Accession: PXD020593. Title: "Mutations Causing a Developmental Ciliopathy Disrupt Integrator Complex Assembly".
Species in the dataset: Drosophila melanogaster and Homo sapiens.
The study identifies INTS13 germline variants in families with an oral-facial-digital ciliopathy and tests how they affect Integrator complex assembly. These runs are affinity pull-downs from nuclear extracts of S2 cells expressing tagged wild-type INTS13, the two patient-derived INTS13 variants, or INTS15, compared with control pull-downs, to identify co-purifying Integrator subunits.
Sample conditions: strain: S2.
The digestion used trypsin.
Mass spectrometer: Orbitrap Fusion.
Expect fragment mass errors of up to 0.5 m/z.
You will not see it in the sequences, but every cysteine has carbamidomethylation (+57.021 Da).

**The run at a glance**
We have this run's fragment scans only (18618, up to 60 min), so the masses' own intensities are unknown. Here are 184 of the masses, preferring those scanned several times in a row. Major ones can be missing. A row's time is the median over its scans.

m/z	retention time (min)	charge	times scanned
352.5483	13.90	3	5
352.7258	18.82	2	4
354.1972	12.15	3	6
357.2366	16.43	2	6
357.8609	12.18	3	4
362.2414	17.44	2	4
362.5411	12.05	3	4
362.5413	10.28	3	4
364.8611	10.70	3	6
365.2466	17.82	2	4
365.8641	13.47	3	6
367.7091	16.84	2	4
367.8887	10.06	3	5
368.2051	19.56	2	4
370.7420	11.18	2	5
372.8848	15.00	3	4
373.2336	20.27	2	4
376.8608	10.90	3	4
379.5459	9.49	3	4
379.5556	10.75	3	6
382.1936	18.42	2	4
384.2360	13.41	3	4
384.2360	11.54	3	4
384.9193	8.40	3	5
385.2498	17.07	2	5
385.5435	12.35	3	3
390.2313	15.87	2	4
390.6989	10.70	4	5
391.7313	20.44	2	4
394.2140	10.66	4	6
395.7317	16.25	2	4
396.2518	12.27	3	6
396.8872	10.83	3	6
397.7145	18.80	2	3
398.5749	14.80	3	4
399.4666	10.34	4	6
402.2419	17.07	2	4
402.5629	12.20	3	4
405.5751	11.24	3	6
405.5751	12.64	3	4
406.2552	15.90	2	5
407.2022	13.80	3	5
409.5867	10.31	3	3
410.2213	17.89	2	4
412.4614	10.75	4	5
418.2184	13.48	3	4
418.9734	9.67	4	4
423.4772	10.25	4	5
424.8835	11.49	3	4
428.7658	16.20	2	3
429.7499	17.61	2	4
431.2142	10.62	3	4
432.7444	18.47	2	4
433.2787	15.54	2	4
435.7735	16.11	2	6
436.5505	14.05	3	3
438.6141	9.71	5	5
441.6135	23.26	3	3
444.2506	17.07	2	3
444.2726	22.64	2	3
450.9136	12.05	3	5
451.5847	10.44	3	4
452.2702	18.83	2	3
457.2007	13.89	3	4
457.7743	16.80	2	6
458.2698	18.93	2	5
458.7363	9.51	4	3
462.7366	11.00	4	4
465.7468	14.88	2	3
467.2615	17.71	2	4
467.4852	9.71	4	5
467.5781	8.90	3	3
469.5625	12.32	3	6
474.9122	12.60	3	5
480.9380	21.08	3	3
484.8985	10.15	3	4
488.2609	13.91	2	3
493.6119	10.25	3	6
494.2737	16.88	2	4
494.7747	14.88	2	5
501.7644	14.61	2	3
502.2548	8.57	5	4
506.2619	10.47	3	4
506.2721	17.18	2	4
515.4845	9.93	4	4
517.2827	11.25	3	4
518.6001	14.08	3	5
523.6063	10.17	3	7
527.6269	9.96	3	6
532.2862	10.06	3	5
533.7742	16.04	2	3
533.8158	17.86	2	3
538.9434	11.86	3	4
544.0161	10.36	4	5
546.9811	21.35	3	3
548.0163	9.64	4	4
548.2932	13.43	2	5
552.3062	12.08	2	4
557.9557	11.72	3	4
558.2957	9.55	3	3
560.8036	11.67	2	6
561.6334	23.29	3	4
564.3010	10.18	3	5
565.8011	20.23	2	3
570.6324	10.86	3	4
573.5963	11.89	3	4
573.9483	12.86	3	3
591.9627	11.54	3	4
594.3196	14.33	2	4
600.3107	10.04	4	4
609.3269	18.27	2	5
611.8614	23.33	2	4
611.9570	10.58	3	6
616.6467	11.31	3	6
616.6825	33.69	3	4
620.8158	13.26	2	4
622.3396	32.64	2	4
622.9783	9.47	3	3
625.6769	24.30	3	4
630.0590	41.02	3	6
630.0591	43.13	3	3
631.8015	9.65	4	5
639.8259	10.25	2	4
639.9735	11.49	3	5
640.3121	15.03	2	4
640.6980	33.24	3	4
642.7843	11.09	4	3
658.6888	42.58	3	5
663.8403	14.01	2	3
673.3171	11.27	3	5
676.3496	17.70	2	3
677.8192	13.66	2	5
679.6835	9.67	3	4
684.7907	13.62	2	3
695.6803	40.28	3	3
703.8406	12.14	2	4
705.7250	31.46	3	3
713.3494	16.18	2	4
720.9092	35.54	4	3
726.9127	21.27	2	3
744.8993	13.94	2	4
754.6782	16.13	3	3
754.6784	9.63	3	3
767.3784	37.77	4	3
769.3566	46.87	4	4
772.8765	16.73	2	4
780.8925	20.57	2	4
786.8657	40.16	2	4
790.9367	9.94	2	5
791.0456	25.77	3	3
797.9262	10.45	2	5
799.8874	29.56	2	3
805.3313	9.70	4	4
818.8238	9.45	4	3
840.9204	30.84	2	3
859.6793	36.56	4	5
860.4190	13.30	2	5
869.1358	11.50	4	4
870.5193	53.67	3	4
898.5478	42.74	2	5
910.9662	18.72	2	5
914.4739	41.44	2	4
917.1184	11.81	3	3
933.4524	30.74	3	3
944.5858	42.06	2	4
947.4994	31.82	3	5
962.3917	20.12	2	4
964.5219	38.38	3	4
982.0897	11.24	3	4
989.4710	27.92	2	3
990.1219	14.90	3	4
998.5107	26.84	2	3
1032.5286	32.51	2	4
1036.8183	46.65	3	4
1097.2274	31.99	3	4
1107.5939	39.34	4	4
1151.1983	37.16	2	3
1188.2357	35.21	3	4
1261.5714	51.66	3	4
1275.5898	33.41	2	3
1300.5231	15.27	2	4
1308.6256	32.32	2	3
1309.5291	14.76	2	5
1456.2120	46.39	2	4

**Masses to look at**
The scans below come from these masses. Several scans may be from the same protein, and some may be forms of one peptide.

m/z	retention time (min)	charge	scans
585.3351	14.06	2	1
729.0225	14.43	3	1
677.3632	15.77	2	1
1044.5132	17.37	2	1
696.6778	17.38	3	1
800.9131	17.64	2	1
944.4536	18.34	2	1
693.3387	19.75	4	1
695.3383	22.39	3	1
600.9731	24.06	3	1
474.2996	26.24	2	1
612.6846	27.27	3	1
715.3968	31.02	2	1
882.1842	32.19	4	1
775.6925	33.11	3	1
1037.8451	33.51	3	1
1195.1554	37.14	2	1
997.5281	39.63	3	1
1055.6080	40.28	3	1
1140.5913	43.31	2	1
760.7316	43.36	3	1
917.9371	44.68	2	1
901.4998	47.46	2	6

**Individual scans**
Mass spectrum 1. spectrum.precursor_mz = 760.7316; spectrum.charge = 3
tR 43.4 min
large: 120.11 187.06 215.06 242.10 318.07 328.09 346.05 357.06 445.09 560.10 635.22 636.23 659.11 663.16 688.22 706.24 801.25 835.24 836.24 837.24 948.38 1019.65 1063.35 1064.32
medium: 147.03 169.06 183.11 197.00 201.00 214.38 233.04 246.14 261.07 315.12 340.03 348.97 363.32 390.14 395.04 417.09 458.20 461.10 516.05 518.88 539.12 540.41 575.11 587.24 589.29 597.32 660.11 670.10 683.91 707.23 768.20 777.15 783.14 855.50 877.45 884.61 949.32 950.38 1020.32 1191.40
Top candidate: VDVPTFVAFLQDLEAPYEVK [99%]
From: GIGYF family protein Gyf (Gyf, Q7KQM6)
Peak labels: 635.22 (y5+), 215.06 (b2+), 835.24 (y7+), 706.24 (y6+), 1063.35 (y9+), 636.23 (y5+ isotope), 120.11 (imm F), 187.06 (a2+), 659.11 (b6+), 836.24 (y7+ isotope), 948.38 (y8+), 318.07 (y5++), 1064.32 (y9+ isotope), 707.23 (y6+ isotope), 587.24 (y10-H2O++), 1191.40 (y10+), 147.03 (y1+), 660.11 (b6+ isotope), 246.14 (y2+), 949.32 (y8+ isotope), 197.00 (b2-H2O+)

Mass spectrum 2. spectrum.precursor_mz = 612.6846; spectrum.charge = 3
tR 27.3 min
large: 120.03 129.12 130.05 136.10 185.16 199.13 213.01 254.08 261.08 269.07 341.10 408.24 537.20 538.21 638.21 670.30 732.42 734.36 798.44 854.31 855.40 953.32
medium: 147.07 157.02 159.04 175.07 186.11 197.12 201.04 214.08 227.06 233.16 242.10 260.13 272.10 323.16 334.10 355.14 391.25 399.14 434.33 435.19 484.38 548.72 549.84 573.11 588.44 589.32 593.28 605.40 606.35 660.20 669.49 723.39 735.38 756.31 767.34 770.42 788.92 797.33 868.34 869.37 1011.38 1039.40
Top candidate: RPPLEYLVAHASELIK [99%]
From: Ran-binding proteins 9/10 homolog (RanBPM, Q4Z8K6)
Peak labels: 129.12 (a1+ or y1-H2O+), 254.08 (b2+), 732.42 (b13++), 136.10 (imm Y), 869.37 (b7+), 147.07 (y1+), 399.14 (y7++), 660.20 (y6+), 723.39 (b13-H2O++), 756.31 (b6+), 1039.40 (b9+), 260.13 (y2+), 334.10 (b3-NH3+), 589.32 (y5+), 797.33 (y7+), 868.34 (y8+), 435.19 (b7++ or y8++), 788.92 (b14++), 593.28 (b5+), 242.10 (y2-H2O+), 323.16 (a3+ or y9+++)

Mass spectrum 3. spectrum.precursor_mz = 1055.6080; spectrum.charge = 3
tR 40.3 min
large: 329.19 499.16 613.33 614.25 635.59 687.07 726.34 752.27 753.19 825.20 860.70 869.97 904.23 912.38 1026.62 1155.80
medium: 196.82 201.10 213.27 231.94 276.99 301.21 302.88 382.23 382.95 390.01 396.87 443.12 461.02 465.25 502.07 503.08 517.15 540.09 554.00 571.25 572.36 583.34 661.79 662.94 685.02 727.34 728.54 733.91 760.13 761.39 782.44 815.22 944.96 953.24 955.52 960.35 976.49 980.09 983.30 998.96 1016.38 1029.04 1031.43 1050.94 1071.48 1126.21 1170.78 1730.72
Top candidate: KVQLLGLPEYLISLNGLSNSLSVLNPVAGR [90%]
From: GIGYF family protein Gyf (Gyf, Q7KQM6)
Peak labels: 726.34 (y7+), 499.16 (y5+), 912.38 (y9+), 613.33 (y6+), 869.97 (b16++), 752.27 (b7+), 825.20 (y8+), 1026.62 (b19++), 753.19 (b7+ isotope), 302.88 (y3+), 727.34 (y7+ isotope), 1170.78 (b22++), 571.25 (b10++), 231.94 (y2+)

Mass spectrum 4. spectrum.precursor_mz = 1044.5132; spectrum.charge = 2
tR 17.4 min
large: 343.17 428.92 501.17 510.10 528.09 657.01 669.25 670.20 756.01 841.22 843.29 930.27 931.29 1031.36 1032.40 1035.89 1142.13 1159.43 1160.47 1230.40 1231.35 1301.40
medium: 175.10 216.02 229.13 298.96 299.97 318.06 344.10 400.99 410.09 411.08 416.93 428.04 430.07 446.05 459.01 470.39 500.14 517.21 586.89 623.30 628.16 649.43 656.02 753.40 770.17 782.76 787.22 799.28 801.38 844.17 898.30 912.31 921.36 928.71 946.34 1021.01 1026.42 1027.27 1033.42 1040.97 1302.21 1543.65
Top candidate: QSTEVELAAQTSSSPAGTPAR [99%]
From: MIP15309p (kuk-RB, D3DML4)
Peak labels: 930.27 (y10+), 343.17 (y3+), 1031.36 (y11+), 669.25 (y7+), 756.01 (y8+), 528.09 (b5-NH3+), 1159.43 (y12+), 843.29 (y9+), 931.29 (y10+ isotope), 1230.40 (y13+), 501.17 (y5+), 657.01 (b6-NH3+), 1160.47 (y12+ isotope), 841.22 (b8-NH3+), 1032.40 (y11+ isotope), 670.20 (y7+ isotope), 1231.35 (y13+ isotope), 1301.40 (y14+), 428.92 (b4-NH3+), 175.10 (y1+), 446.05 (b4+), 912.31 (b9-NH3+ or y10-H2O+), 1302.21 (y14+ isotope), 844.17 (y9+ isotope), 229.13 (y2-NH3+), 656.02 (b6-H2O+), 428.04 (b4-H2O+), 299.97 (b3-NH3+), 787.22 (b7+), 1543.65 (y16+), 517.21 (a5+), 298.96 (b3-H2O+), 770.17 (b7-NH3+), 216.02 (b2+)

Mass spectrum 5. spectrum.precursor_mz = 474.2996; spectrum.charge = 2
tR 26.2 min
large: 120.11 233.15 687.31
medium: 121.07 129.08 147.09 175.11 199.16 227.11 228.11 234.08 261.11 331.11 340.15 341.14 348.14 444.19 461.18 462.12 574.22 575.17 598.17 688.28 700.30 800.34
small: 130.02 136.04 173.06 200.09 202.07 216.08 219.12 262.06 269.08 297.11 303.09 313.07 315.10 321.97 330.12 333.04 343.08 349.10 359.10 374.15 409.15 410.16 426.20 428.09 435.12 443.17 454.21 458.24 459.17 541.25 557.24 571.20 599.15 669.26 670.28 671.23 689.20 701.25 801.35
Top candidate: FLLLLNSK [99%]
From: RE59279p (Dmel\CG3448, Q9VSZ2)
Peak labels: 233.15 (a2+), 687.31 (y6+), 261.11 (b2+), 461.18 (y4+), 574.22 (y5+), 348.14 (y3+), 234.08 (y2+), 688.28 (y6+ isotope), 331.11 (y3-NH3+), 575.17 (y5+ isotope), 129.08 (y1-H2O+), 147.09 (y1+), 462.12 (y4+ isotope), 444.19 (y4-NH3+), 216.08 (y2-H2O+), 374.15 (b3+), 669.26 (y6-H2O+), 443.17 (y4-H2O+), 557.24 (y5-NH3+), 330.12 (y3-H2O+)

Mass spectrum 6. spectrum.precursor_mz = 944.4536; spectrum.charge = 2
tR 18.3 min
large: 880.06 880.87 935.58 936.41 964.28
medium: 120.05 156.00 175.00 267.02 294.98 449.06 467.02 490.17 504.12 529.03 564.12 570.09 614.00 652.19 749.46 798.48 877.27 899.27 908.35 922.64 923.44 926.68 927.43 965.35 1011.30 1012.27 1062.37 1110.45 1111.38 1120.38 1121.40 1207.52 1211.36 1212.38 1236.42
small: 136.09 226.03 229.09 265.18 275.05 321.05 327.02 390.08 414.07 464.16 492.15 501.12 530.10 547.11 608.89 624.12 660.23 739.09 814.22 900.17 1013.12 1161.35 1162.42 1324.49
Top candidate: EYRDLTVGGAVTQCYR [99%]
From: Large ribosomal subunit protein eL20 (RpL18A, P41093)
Peak labels: 935.58 (parent-H2O++), 880.06 (y15++), 175.00 (y1+), 564.12 (b4+), 1011.30 (y9+), 449.06 (b3+), 1110.45 (y10+), 1062.37 (b10+), 1111.38 (y10+ isotope), 798.48 (y14++), 877.27 (b7+), 547.11 (b4-NH3+), 1324.49 (y12+), 275.05 (b2-H2O+), 1161.35 (b11+), 136.09 (imm Y), 660.23 (b5-NH3+), 1162.42 (b11+ isotope), 321.05 (y2-NH3+)

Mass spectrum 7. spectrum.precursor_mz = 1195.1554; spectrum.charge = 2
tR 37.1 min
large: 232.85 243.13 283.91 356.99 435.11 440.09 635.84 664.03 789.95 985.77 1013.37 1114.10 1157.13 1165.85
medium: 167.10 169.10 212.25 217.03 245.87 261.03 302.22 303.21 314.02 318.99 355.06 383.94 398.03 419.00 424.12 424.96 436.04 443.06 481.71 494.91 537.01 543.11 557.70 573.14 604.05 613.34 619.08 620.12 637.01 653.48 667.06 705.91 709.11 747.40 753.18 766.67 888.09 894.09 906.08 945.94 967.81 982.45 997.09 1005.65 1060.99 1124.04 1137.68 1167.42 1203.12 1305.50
Top candidate: unknown

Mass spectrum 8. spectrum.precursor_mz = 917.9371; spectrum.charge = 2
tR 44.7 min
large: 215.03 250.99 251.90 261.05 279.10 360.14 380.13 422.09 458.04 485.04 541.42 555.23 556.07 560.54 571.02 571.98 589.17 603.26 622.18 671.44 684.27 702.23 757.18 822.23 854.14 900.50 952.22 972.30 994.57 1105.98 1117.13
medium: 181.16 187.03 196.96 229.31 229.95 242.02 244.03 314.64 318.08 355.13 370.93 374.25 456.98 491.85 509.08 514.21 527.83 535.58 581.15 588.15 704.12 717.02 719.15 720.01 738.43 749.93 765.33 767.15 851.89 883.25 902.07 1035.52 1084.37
Top candidate: NNNNDIVNAIMELTM[+15.9949]L [90%]
From: Nascent polypeptide-associated complex subunit alpha (Nacalpha, Q94518)
Peak labels: 279.10 (y2+), 380.13 (y3+), 571.98 (b5+), 261.05 (y2-H2O+), 622.18 (y5+), 767.15 (b7-NH3+), 456.98 (b4+)

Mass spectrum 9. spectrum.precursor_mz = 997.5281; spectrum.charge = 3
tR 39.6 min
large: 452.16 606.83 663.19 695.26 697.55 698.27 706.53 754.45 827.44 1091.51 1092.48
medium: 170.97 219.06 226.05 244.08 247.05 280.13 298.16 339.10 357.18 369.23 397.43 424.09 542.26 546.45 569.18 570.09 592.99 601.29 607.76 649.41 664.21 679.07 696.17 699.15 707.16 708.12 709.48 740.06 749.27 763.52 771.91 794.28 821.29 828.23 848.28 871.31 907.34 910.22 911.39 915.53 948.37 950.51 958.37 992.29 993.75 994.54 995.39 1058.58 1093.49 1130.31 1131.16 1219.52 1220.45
Top candidate: DMPPLFNFTEHELSIQPSLVPQLLPK [90%]
From: FI18761p1 (sgg-RD, H5V852)
Peak labels: 1091.51 (y10+), 695.26 (y6+), 1092.48 (y10+ isotope), 452.16 (y4-H2O+), 244.08 (y2+), 219.06 (a2+), 546.45 (y10++), 339.10 (y3-H2O+), 696.17 (y6+ isotope), 247.05 (b2+), 794.28 (y7+), 226.05 (y2-H2O+), 1219.52 (y11+), 915.53 (y24+++), 950.51 (b16++), 357.18 (y3+), 907.34 (y8+)

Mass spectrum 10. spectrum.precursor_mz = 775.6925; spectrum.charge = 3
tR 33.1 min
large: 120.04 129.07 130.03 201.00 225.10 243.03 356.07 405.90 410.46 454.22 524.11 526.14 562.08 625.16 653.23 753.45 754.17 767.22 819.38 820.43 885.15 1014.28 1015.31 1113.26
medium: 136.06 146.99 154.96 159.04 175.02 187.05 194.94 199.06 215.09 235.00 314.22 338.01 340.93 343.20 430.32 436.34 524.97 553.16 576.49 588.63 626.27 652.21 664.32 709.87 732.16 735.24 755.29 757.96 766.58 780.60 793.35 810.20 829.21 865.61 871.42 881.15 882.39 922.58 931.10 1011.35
Top candidate: DPQANVQGPFSAVEMTEWYR [99%]
From: GIGYF family protein Gyf (Gyf, Q7KQM6)
Peak labels: 1014.28 (y7+), 1015.31 (y7+ isotope), 754.17 (y5+), 120.04 (imm F), 885.15 (y6+), 625.16 (b6+), 1113.26 (y8+), 653.23 (y4+), 526.14 (b5+), 562.08 (b11-H2O++), 524.11 (y3+), 810.20 (b8+), 175.02 (y1+), 159.04 (imm W), 735.24 (b7-H2O+), 709.87 (y11++), 755.29 (y5+ isotope), 136.06 (imm Y), 340.93 (b3+), 338.01 (y2+), 194.94 (b2-H2O+)

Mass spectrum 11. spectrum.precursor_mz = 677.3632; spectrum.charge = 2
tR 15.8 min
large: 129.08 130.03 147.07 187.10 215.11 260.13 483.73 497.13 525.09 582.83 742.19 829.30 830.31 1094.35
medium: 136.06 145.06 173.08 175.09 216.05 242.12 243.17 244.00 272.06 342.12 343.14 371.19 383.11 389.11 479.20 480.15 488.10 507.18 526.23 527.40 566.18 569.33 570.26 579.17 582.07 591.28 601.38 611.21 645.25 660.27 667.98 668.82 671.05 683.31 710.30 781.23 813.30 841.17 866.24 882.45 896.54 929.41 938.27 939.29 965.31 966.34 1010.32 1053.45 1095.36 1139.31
Top candidate: TAQSHPMLVELK [99%]
From: U6 snRNA-associated Sm-like protein LSm4 (CG5356, Q9VKW8)
Peak labels: 829.30 (y7+), 260.13 (y2+), 147.07 (y1+), 525.09 (b5+), 497.13 (a5+), 830.31 (y7+ isotope), 1094.35 (b10+), 483.73 (y8++), 966.34 (y8+), 507.18 (b5-H2O+), 591.28 (y10++), 1053.45 (y9+), 1095.36 (b10+ isotope), 866.24 (b8+), 173.08 (b2+), 965.31 (b9+), 488.10 (y4+), 145.06 (a2+), 242.12 (y2-H2O+), 389.11 (y3+), 526.23 (b5+ isotope), 601.38 (y5+)

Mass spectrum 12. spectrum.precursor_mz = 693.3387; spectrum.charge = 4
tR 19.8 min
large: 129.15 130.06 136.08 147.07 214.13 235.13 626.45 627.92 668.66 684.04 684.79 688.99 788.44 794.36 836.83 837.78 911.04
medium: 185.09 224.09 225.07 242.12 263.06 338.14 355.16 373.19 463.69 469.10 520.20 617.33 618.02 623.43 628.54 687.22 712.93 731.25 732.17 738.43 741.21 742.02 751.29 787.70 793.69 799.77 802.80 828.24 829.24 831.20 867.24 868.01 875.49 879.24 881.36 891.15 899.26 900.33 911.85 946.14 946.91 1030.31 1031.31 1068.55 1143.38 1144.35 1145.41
Top candidate: VYKEDDEASEESHPINWRPDLLK [99%]
From: Pleiotropic regulator 1 (Tango4, Q9VYQ9)
Peak labels: 129.15 (y1-H2O+), 626.45 (y10++), 836.83 (y21+++), 235.13 (a2+), 911.04 (y15++), 136.08 (imm Y), 147.07 (y1+), 688.99 (parent-H2O++++), 946.91 (y16++), 738.43 (y12++), 242.12 (y2-H2O+), 751.29 (y19+++ or b13-H2O++), 802.80 (y13++), 373.19 (y3+), 617.33 (b5-H2O+), 712.93 (y18+++), 263.06 (b2+), 741.21 (y6+), 520.20 (b4+), 879.24 (b7+), 1068.55 (y18++)

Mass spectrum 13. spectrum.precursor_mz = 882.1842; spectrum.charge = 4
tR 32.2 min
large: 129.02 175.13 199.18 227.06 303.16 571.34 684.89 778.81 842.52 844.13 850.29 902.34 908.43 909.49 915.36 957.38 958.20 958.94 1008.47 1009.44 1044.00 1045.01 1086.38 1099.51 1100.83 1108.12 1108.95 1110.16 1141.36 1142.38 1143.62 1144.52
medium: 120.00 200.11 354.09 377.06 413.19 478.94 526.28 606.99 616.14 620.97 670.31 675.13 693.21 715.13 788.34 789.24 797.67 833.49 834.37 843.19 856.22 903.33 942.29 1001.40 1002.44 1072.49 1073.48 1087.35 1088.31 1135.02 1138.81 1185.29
Top candidate: ILADIKEADGDVAGAATVMEELQVETYGSMDKR [99%]
From: GH11341p (Rpn5, Q9V3Z4)
Peak labels: 908.43 (y15++), 1108.12 (y20++), 1008.47 (y17++ or b10-H2O+), 199.18 (a2+), 1143.62 (y21++), 227.06 (b2+), 571.34 (b11++), 1044.00 (y18++), 1141.36 (b11+), 303.16 (y2+), 957.38 (y8+), 1086.38 (y9+), 684.89 (b14++), 915.36 (y26+++), 175.13 (y1+), 1087.35 (y9+ isotope), 620.97 (b12++), 856.22 (y7+), 693.21 (y6+), 413.19 (b4+), 526.28 (b5+)

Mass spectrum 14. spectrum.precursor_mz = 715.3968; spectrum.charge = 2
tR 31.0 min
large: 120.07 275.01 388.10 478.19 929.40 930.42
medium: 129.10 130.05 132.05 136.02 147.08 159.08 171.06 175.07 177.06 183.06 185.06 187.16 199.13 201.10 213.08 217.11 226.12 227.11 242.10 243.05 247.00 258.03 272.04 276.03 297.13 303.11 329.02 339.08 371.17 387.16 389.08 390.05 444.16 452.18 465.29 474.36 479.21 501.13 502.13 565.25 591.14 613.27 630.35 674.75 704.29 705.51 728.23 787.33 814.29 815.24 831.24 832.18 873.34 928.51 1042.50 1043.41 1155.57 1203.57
Top candidate: NCLLPQILPSFK [99%]
From: GIGYF family protein Gyf (Gyf, Q7KQM6)
Peak labels: 929.40 (y8+), 388.10 (b3+), 275.01 (b2+), 478.19 (y4+), 930.42 (y8+ isotope), 120.07 (imm F), 1042.50 (y9+), 389.08 (b3+ isotope), 465.29 (y8++), 479.21 (y4+ isotope), 591.14 (y5+), 501.13 (b4+), 258.03 (b2-NH3+), 1155.57 (y10+), 147.08 (y1+), 704.29 (y6+), 1043.41 (y9+ isotope), 247.00 (a2+)

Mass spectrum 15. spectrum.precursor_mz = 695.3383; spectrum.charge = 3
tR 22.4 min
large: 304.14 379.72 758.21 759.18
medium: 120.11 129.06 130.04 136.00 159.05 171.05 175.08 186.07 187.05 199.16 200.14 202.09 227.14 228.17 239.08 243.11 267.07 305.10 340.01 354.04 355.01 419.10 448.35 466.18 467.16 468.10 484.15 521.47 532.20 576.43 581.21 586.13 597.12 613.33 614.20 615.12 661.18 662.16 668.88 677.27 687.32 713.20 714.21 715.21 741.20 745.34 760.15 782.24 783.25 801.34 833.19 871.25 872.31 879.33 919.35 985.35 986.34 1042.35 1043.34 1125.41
Top candidate: THDLFVSNQGNLPEIDER [99%]
From: Pleiotropic regulator 1 (Tango4, Q9VYQ9)
Peak labels: 758.21 (y6+), 759.18 (y6+ isotope), 304.14 (y2+), 379.72 (y6++), 614.20 (b5+), 713.20 (b6+), 239.08 (b2+), 1042.35 (b9+ or y9+), 871.25 (y7+), 467.16 (b4+), 532.20 (y4+), 354.04 (b3+), 661.18 (y5+), 615.12 (b5+ isotope), 175.08 (y1+), 714.21 (b6+ isotope), 872.31 (y7+ isotope), 985.35 (y8+), 782.24 (b7-H2O+), 419.10 (y3+), 677.27 (y12-H2O++), 741.20 (y6-NH3+), 662.16 (y5+ isotope), 783.25 (b7-H2O+ isotope), 468.10 (b4+ isotope)

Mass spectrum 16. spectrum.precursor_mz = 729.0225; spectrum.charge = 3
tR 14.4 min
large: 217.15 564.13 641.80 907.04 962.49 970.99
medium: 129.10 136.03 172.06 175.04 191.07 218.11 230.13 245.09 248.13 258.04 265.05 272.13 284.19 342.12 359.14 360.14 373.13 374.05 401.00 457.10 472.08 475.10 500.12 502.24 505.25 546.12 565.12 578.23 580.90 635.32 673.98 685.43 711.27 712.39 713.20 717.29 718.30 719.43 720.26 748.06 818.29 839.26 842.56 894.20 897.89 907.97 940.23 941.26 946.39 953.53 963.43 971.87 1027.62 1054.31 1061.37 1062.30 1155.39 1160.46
Top candidate: MIQECVTYVDKTPDKETK [99%]
From: GH11341p (Rpn5, Q9V3Z4)
Peak labels: 217.15 (a2+), 970.99 (y16++), 641.80 (y16-H2O+++), 907.04 (y15++), 245.09 (b2+), 842.56 (y14++), 717.29 (y6+), 505.25 (y4+), 129.10 (y1-H2O+), 248.13 (y2+), 1061.37 (y9+), 818.29 (y7+), 373.13 (b3+), 136.03 (imm Y), 580.90 (y10++), 946.39 (y8+), 360.14 (y3-NH3+), 685.43 (y17+++), 1160.46 (y10+), 230.13 (y2-H2O+), 502.24 (b4+), 718.30 (y6+ isotope), 1062.30 (y9+ isotope), 1027.62 (y17++)

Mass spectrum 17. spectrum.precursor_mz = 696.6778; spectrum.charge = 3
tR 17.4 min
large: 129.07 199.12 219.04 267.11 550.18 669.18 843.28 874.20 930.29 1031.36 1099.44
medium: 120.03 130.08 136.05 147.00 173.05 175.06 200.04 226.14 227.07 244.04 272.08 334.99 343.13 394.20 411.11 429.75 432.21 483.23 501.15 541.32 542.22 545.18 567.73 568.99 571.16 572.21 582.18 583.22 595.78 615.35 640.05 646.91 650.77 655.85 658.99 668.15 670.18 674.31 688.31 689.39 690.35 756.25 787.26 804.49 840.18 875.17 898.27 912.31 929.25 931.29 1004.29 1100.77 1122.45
Same neutral mass as scan 4, at another charge and at about the same time. The peaks in common include that scan's y1+, y3+, y5+, y7+, y8+, y9+, y10+ and y11+.
Top candidate: QSTEVELAAQTSSSPAGTPAR [99%]
From: MIP15309p (kuk-RB, D3DML4)
Peak labels: 669.18 (y7+), 930.29 (y10+), 1031.36 (y11+), 843.28 (y9+), 572.21 (y6+), 756.25 (y8+), 670.18 (y7+ isotope), 175.06 (y1+), 343.13 (y3+), 501.15 (y5+), 674.31 (b6+), 787.26 (b7+), 545.18 (b5+), 929.25 (b9+), 912.31 (b9-NH3+ or y10-H2O+), 931.29 (y10+ isotope)

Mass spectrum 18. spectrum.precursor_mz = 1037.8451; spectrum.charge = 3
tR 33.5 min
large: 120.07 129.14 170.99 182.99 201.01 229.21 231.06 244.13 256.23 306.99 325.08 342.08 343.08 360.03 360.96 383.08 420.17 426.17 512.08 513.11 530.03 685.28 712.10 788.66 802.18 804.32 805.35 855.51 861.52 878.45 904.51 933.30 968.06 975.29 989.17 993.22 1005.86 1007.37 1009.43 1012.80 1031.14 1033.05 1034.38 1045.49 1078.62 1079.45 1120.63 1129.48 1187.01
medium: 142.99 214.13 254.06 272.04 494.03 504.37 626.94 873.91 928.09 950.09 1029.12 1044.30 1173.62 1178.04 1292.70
Top candidate: AVTEEPINTSGDTDNFFEVLKDGVILCK [90%]
From: Transgelin (Chd64, Q9VZI1)
Peak labels: 1187.01 (y21++), 861.52 (y23+++), 1079.45 (y19++), 1129.48 (y20++), 170.99 (b2+), 530.03 (b5+), 120.07 (imm F), 306.99 (y2+), 1034.38 (b19++), 904.51 (y24+++), 420.17 (y3+), 1007.37 (y17++), 244.13 (a3+), 1045.49 (y9+), 804.32 (y7+), 626.94 (b6+), 142.99 (a2+), 1178.04 (y21-NH3++ or y21-H2O++), 272.04 (b3+), 254.06 (b3-H2O+)

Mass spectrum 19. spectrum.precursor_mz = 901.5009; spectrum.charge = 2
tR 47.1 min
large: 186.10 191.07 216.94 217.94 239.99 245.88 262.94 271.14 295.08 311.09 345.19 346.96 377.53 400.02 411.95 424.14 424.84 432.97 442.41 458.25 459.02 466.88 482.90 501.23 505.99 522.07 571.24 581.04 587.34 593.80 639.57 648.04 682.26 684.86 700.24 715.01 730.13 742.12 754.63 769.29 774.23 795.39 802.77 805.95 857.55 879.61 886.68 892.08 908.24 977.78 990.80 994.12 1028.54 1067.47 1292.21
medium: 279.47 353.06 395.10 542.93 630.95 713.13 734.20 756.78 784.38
Top candidate: none found

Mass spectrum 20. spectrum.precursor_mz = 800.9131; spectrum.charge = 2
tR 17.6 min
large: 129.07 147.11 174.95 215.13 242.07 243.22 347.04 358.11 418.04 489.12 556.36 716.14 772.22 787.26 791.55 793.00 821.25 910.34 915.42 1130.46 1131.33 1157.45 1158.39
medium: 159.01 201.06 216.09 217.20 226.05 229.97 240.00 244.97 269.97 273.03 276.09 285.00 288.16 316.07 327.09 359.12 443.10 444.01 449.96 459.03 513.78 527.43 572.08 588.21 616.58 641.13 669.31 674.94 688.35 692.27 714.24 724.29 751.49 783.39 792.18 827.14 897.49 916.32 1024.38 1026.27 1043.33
Top candidate: IEDLSQQAQVAAAEK [99%]
From: Nascent polypeptide-associated complex subunit alpha (Nacalpha, Q94518)
Peak labels: 358.11 (b3+), 129.07 (y1-H2O+), 418.04 (y4+), 489.12 (y5+), 915.42 (y9+), 215.13 (a2+), 1130.46 (y11+), 716.14 (y7+), 347.04 (y3+), 787.26 (y8+), 147.11 (y1+), 1131.33 (y11+ isotope), 243.22 (b2+), 791.55 (parent-H2O++), 276.09 (y2+), 588.21 (y6+), 443.10 (a4+), 359.12 (b3+ isotope), 669.31 (b6-NH3+), 1043.33 (y10+), 916.32 (y9+ isotope)

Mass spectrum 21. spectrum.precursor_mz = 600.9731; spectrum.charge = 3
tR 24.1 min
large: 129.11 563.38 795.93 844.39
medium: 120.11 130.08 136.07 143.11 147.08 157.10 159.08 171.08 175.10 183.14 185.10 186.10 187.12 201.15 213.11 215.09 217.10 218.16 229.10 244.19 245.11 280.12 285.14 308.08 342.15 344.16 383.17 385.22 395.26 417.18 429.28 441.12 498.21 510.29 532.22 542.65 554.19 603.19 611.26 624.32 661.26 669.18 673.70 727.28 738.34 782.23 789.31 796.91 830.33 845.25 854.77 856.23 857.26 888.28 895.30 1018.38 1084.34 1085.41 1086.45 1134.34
Top candidate: IPDEVIDMVKEDAQAK [99%]
From: U6 snRNA-associated Sm-like protein LSm4 (CG5356, Q9VKW8)
Peak labels: 563.38 (y15+++), 844.39 (y15++), 795.93 (y14++), 129.11 (y1-H2O+), 789.31 (y7+), 147.08 (y1+), 661.26 (y6+), 738.34 (y13++), 673.70 (y12++), 510.29 (y9++), 624.32 (y11++), 417.18 (y4+), 218.16 (y2+), 782.23 (b7+), 395.26 (y7++), 1134.34 (y10+), 183.14 (a2+), 532.22 (y5+), 888.28 (y8+), 308.08 (b3-H2O+), 554.19 (b5+)

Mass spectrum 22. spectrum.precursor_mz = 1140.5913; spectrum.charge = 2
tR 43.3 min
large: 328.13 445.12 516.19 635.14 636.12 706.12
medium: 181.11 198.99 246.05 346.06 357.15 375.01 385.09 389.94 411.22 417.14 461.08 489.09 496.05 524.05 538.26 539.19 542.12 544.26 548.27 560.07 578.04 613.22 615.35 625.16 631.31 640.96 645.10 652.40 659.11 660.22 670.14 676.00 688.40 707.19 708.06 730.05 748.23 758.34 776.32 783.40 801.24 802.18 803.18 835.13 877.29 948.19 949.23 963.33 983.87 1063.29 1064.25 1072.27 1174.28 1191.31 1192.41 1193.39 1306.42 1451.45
Same neutral mass as scan 1, in a different charge state and at about the same time. Recurring here: scan 1's b6+, y2+, y5+, y6+, y7+, y8+, y9+ and y10+.
Top candidate: VDVPTFVAFLQDLEAPYEVK [99%]
From: GIGYF family protein Gyf (Gyf, Q7KQM6)
Peak labels: 635.14 (y5+), 706.12 (y6+), 636.12 (y5+ isotope), 835.13 (y7+), 801.24 (a8+), 1063.29 (y9+), 707.19 (y6+ isotope), 659.11 (b6+), 1064.25 (y9+ isotope), 1191.31 (y10+), 948.19 (y8+), 758.34 (b7+), 1192.41 (y10+ isotope), 1451.45 (y12+), 983.87 (y17++), 375.01 (y3+), 246.05 (y2+)

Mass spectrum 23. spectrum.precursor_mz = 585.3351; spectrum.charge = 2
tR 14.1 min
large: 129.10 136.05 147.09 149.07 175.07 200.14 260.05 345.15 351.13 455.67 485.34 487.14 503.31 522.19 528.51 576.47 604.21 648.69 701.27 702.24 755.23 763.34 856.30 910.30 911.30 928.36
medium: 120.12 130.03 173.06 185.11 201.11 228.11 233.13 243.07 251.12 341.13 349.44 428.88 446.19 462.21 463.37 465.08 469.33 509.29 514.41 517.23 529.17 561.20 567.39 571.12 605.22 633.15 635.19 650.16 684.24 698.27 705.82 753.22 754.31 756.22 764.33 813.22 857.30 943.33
Top candidate: LSLTGHVSTVR [99%]
From: Pleiotropic regulator 1 (Tango4, Q9VYQ9)
Peak labels: 755.23 (y7+), 856.30 (y8+), 576.47 (parent-H2O++), 175.07 (y1+), 485.34 (y9++), 462.21 (y4+), 561.20 (y5+), 428.88 (y8++), 698.27 (y6+), 857.30 (y8+ isotope), 756.22 (y7+ isotope), 173.06 (a2+)

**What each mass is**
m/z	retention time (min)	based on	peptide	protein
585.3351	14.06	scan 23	LSLTGHVSTVR	Tango4
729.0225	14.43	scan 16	MIQECVTYVDKTPDKETK	Rpn5
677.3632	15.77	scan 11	TAQSHPMLVELK	U6 snRNA-associated Sm-like protein LSm4 (Q9VKW8)
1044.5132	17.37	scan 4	QSTEVELAAQTSSSPAGTPAR	kuk-RB
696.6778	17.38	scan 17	QSTEVELAAQTSSSPAGTPAR	kuk-RB
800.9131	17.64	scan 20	IEDLSQQAQVAAAEK	Nacalpha
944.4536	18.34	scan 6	EYRDLTVGGAVTQCYR	RpL18A
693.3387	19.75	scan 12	VYKEDDEASEESHPINWRPDLLK	Tango4
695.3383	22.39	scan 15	THDLFVSNQGNLPEIDER	Tango4
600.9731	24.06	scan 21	IPDEVIDMVKEDAQAK	U6 snRNA-associated Sm-like protein LSm4 (Q9VKW8)
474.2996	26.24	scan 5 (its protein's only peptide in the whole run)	FLLLLNSK	RE59279p (Q9VSZ2) (rests on one peptide)
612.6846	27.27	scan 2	RPPLEYLVAHASELIK	RanBPM
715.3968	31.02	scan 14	NCLLPQILPSFK	Gyf
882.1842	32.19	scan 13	ILADIKEADGDVAGAATVMEELQVETYGSMDKR	Rpn5
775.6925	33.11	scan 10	DPQANVQGPFSAVEMTEWYR	Gyf
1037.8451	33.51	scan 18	AVTEEPINTSGDTDNFFEVLKDGVILCK	Chd64
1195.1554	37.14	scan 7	unlabelled	-
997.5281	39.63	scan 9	DMPPLFNFTEHELSIQPSLVPQLLPK	sgg-RD
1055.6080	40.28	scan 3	KVQLLGLPEYLISLNGLSNSLSVLNPVAGR	Gyf
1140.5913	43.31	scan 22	VDVPTFVAFLQDLEAPYEVK	Gyf
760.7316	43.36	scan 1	VDVPTFVAFLQDLEAPYEVK	Gyf
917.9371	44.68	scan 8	NNNNDIVNAIMELTM[+15.9949]L	Nacalpha
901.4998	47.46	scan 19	unlabelled	-

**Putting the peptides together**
- Scans 1, 3, 10, 14 and 22: 4 peptides of GIGYF family protein Gyf (Gyf, Q7KQM6). These scans cover residues 72-83, 573-592, 758-787 and 1455-1474 of its 1574 residues.
- Scans 8 and 20: 2 peptides of Nascent polypeptide-associated complex subunit alpha (Nacalpha, Q94518). These scans cover residues 128-142 and 202-217 of its 217 residues.
- Scans 11 and 21: 2 peptides of U6 snRNA-associated Sm-like protein LSm4 (CG5356, Q9VKW8). These scans cover residues 9-20 and 71-86 of its 154 residues.
- Scans 12, 15 and 23: 3 peptides of Pleiotropic regulator 1 (Tango4, Q9VYQ9). These scans cover residues 22-39, 208-218 and 456-478 of its 482 residues.
- Scans 13 and 16: 2 peptides of GH11341p (Rpn5, Q9V3Z4). These scans cover residues 104-121 and 148-180 of its 502 residues.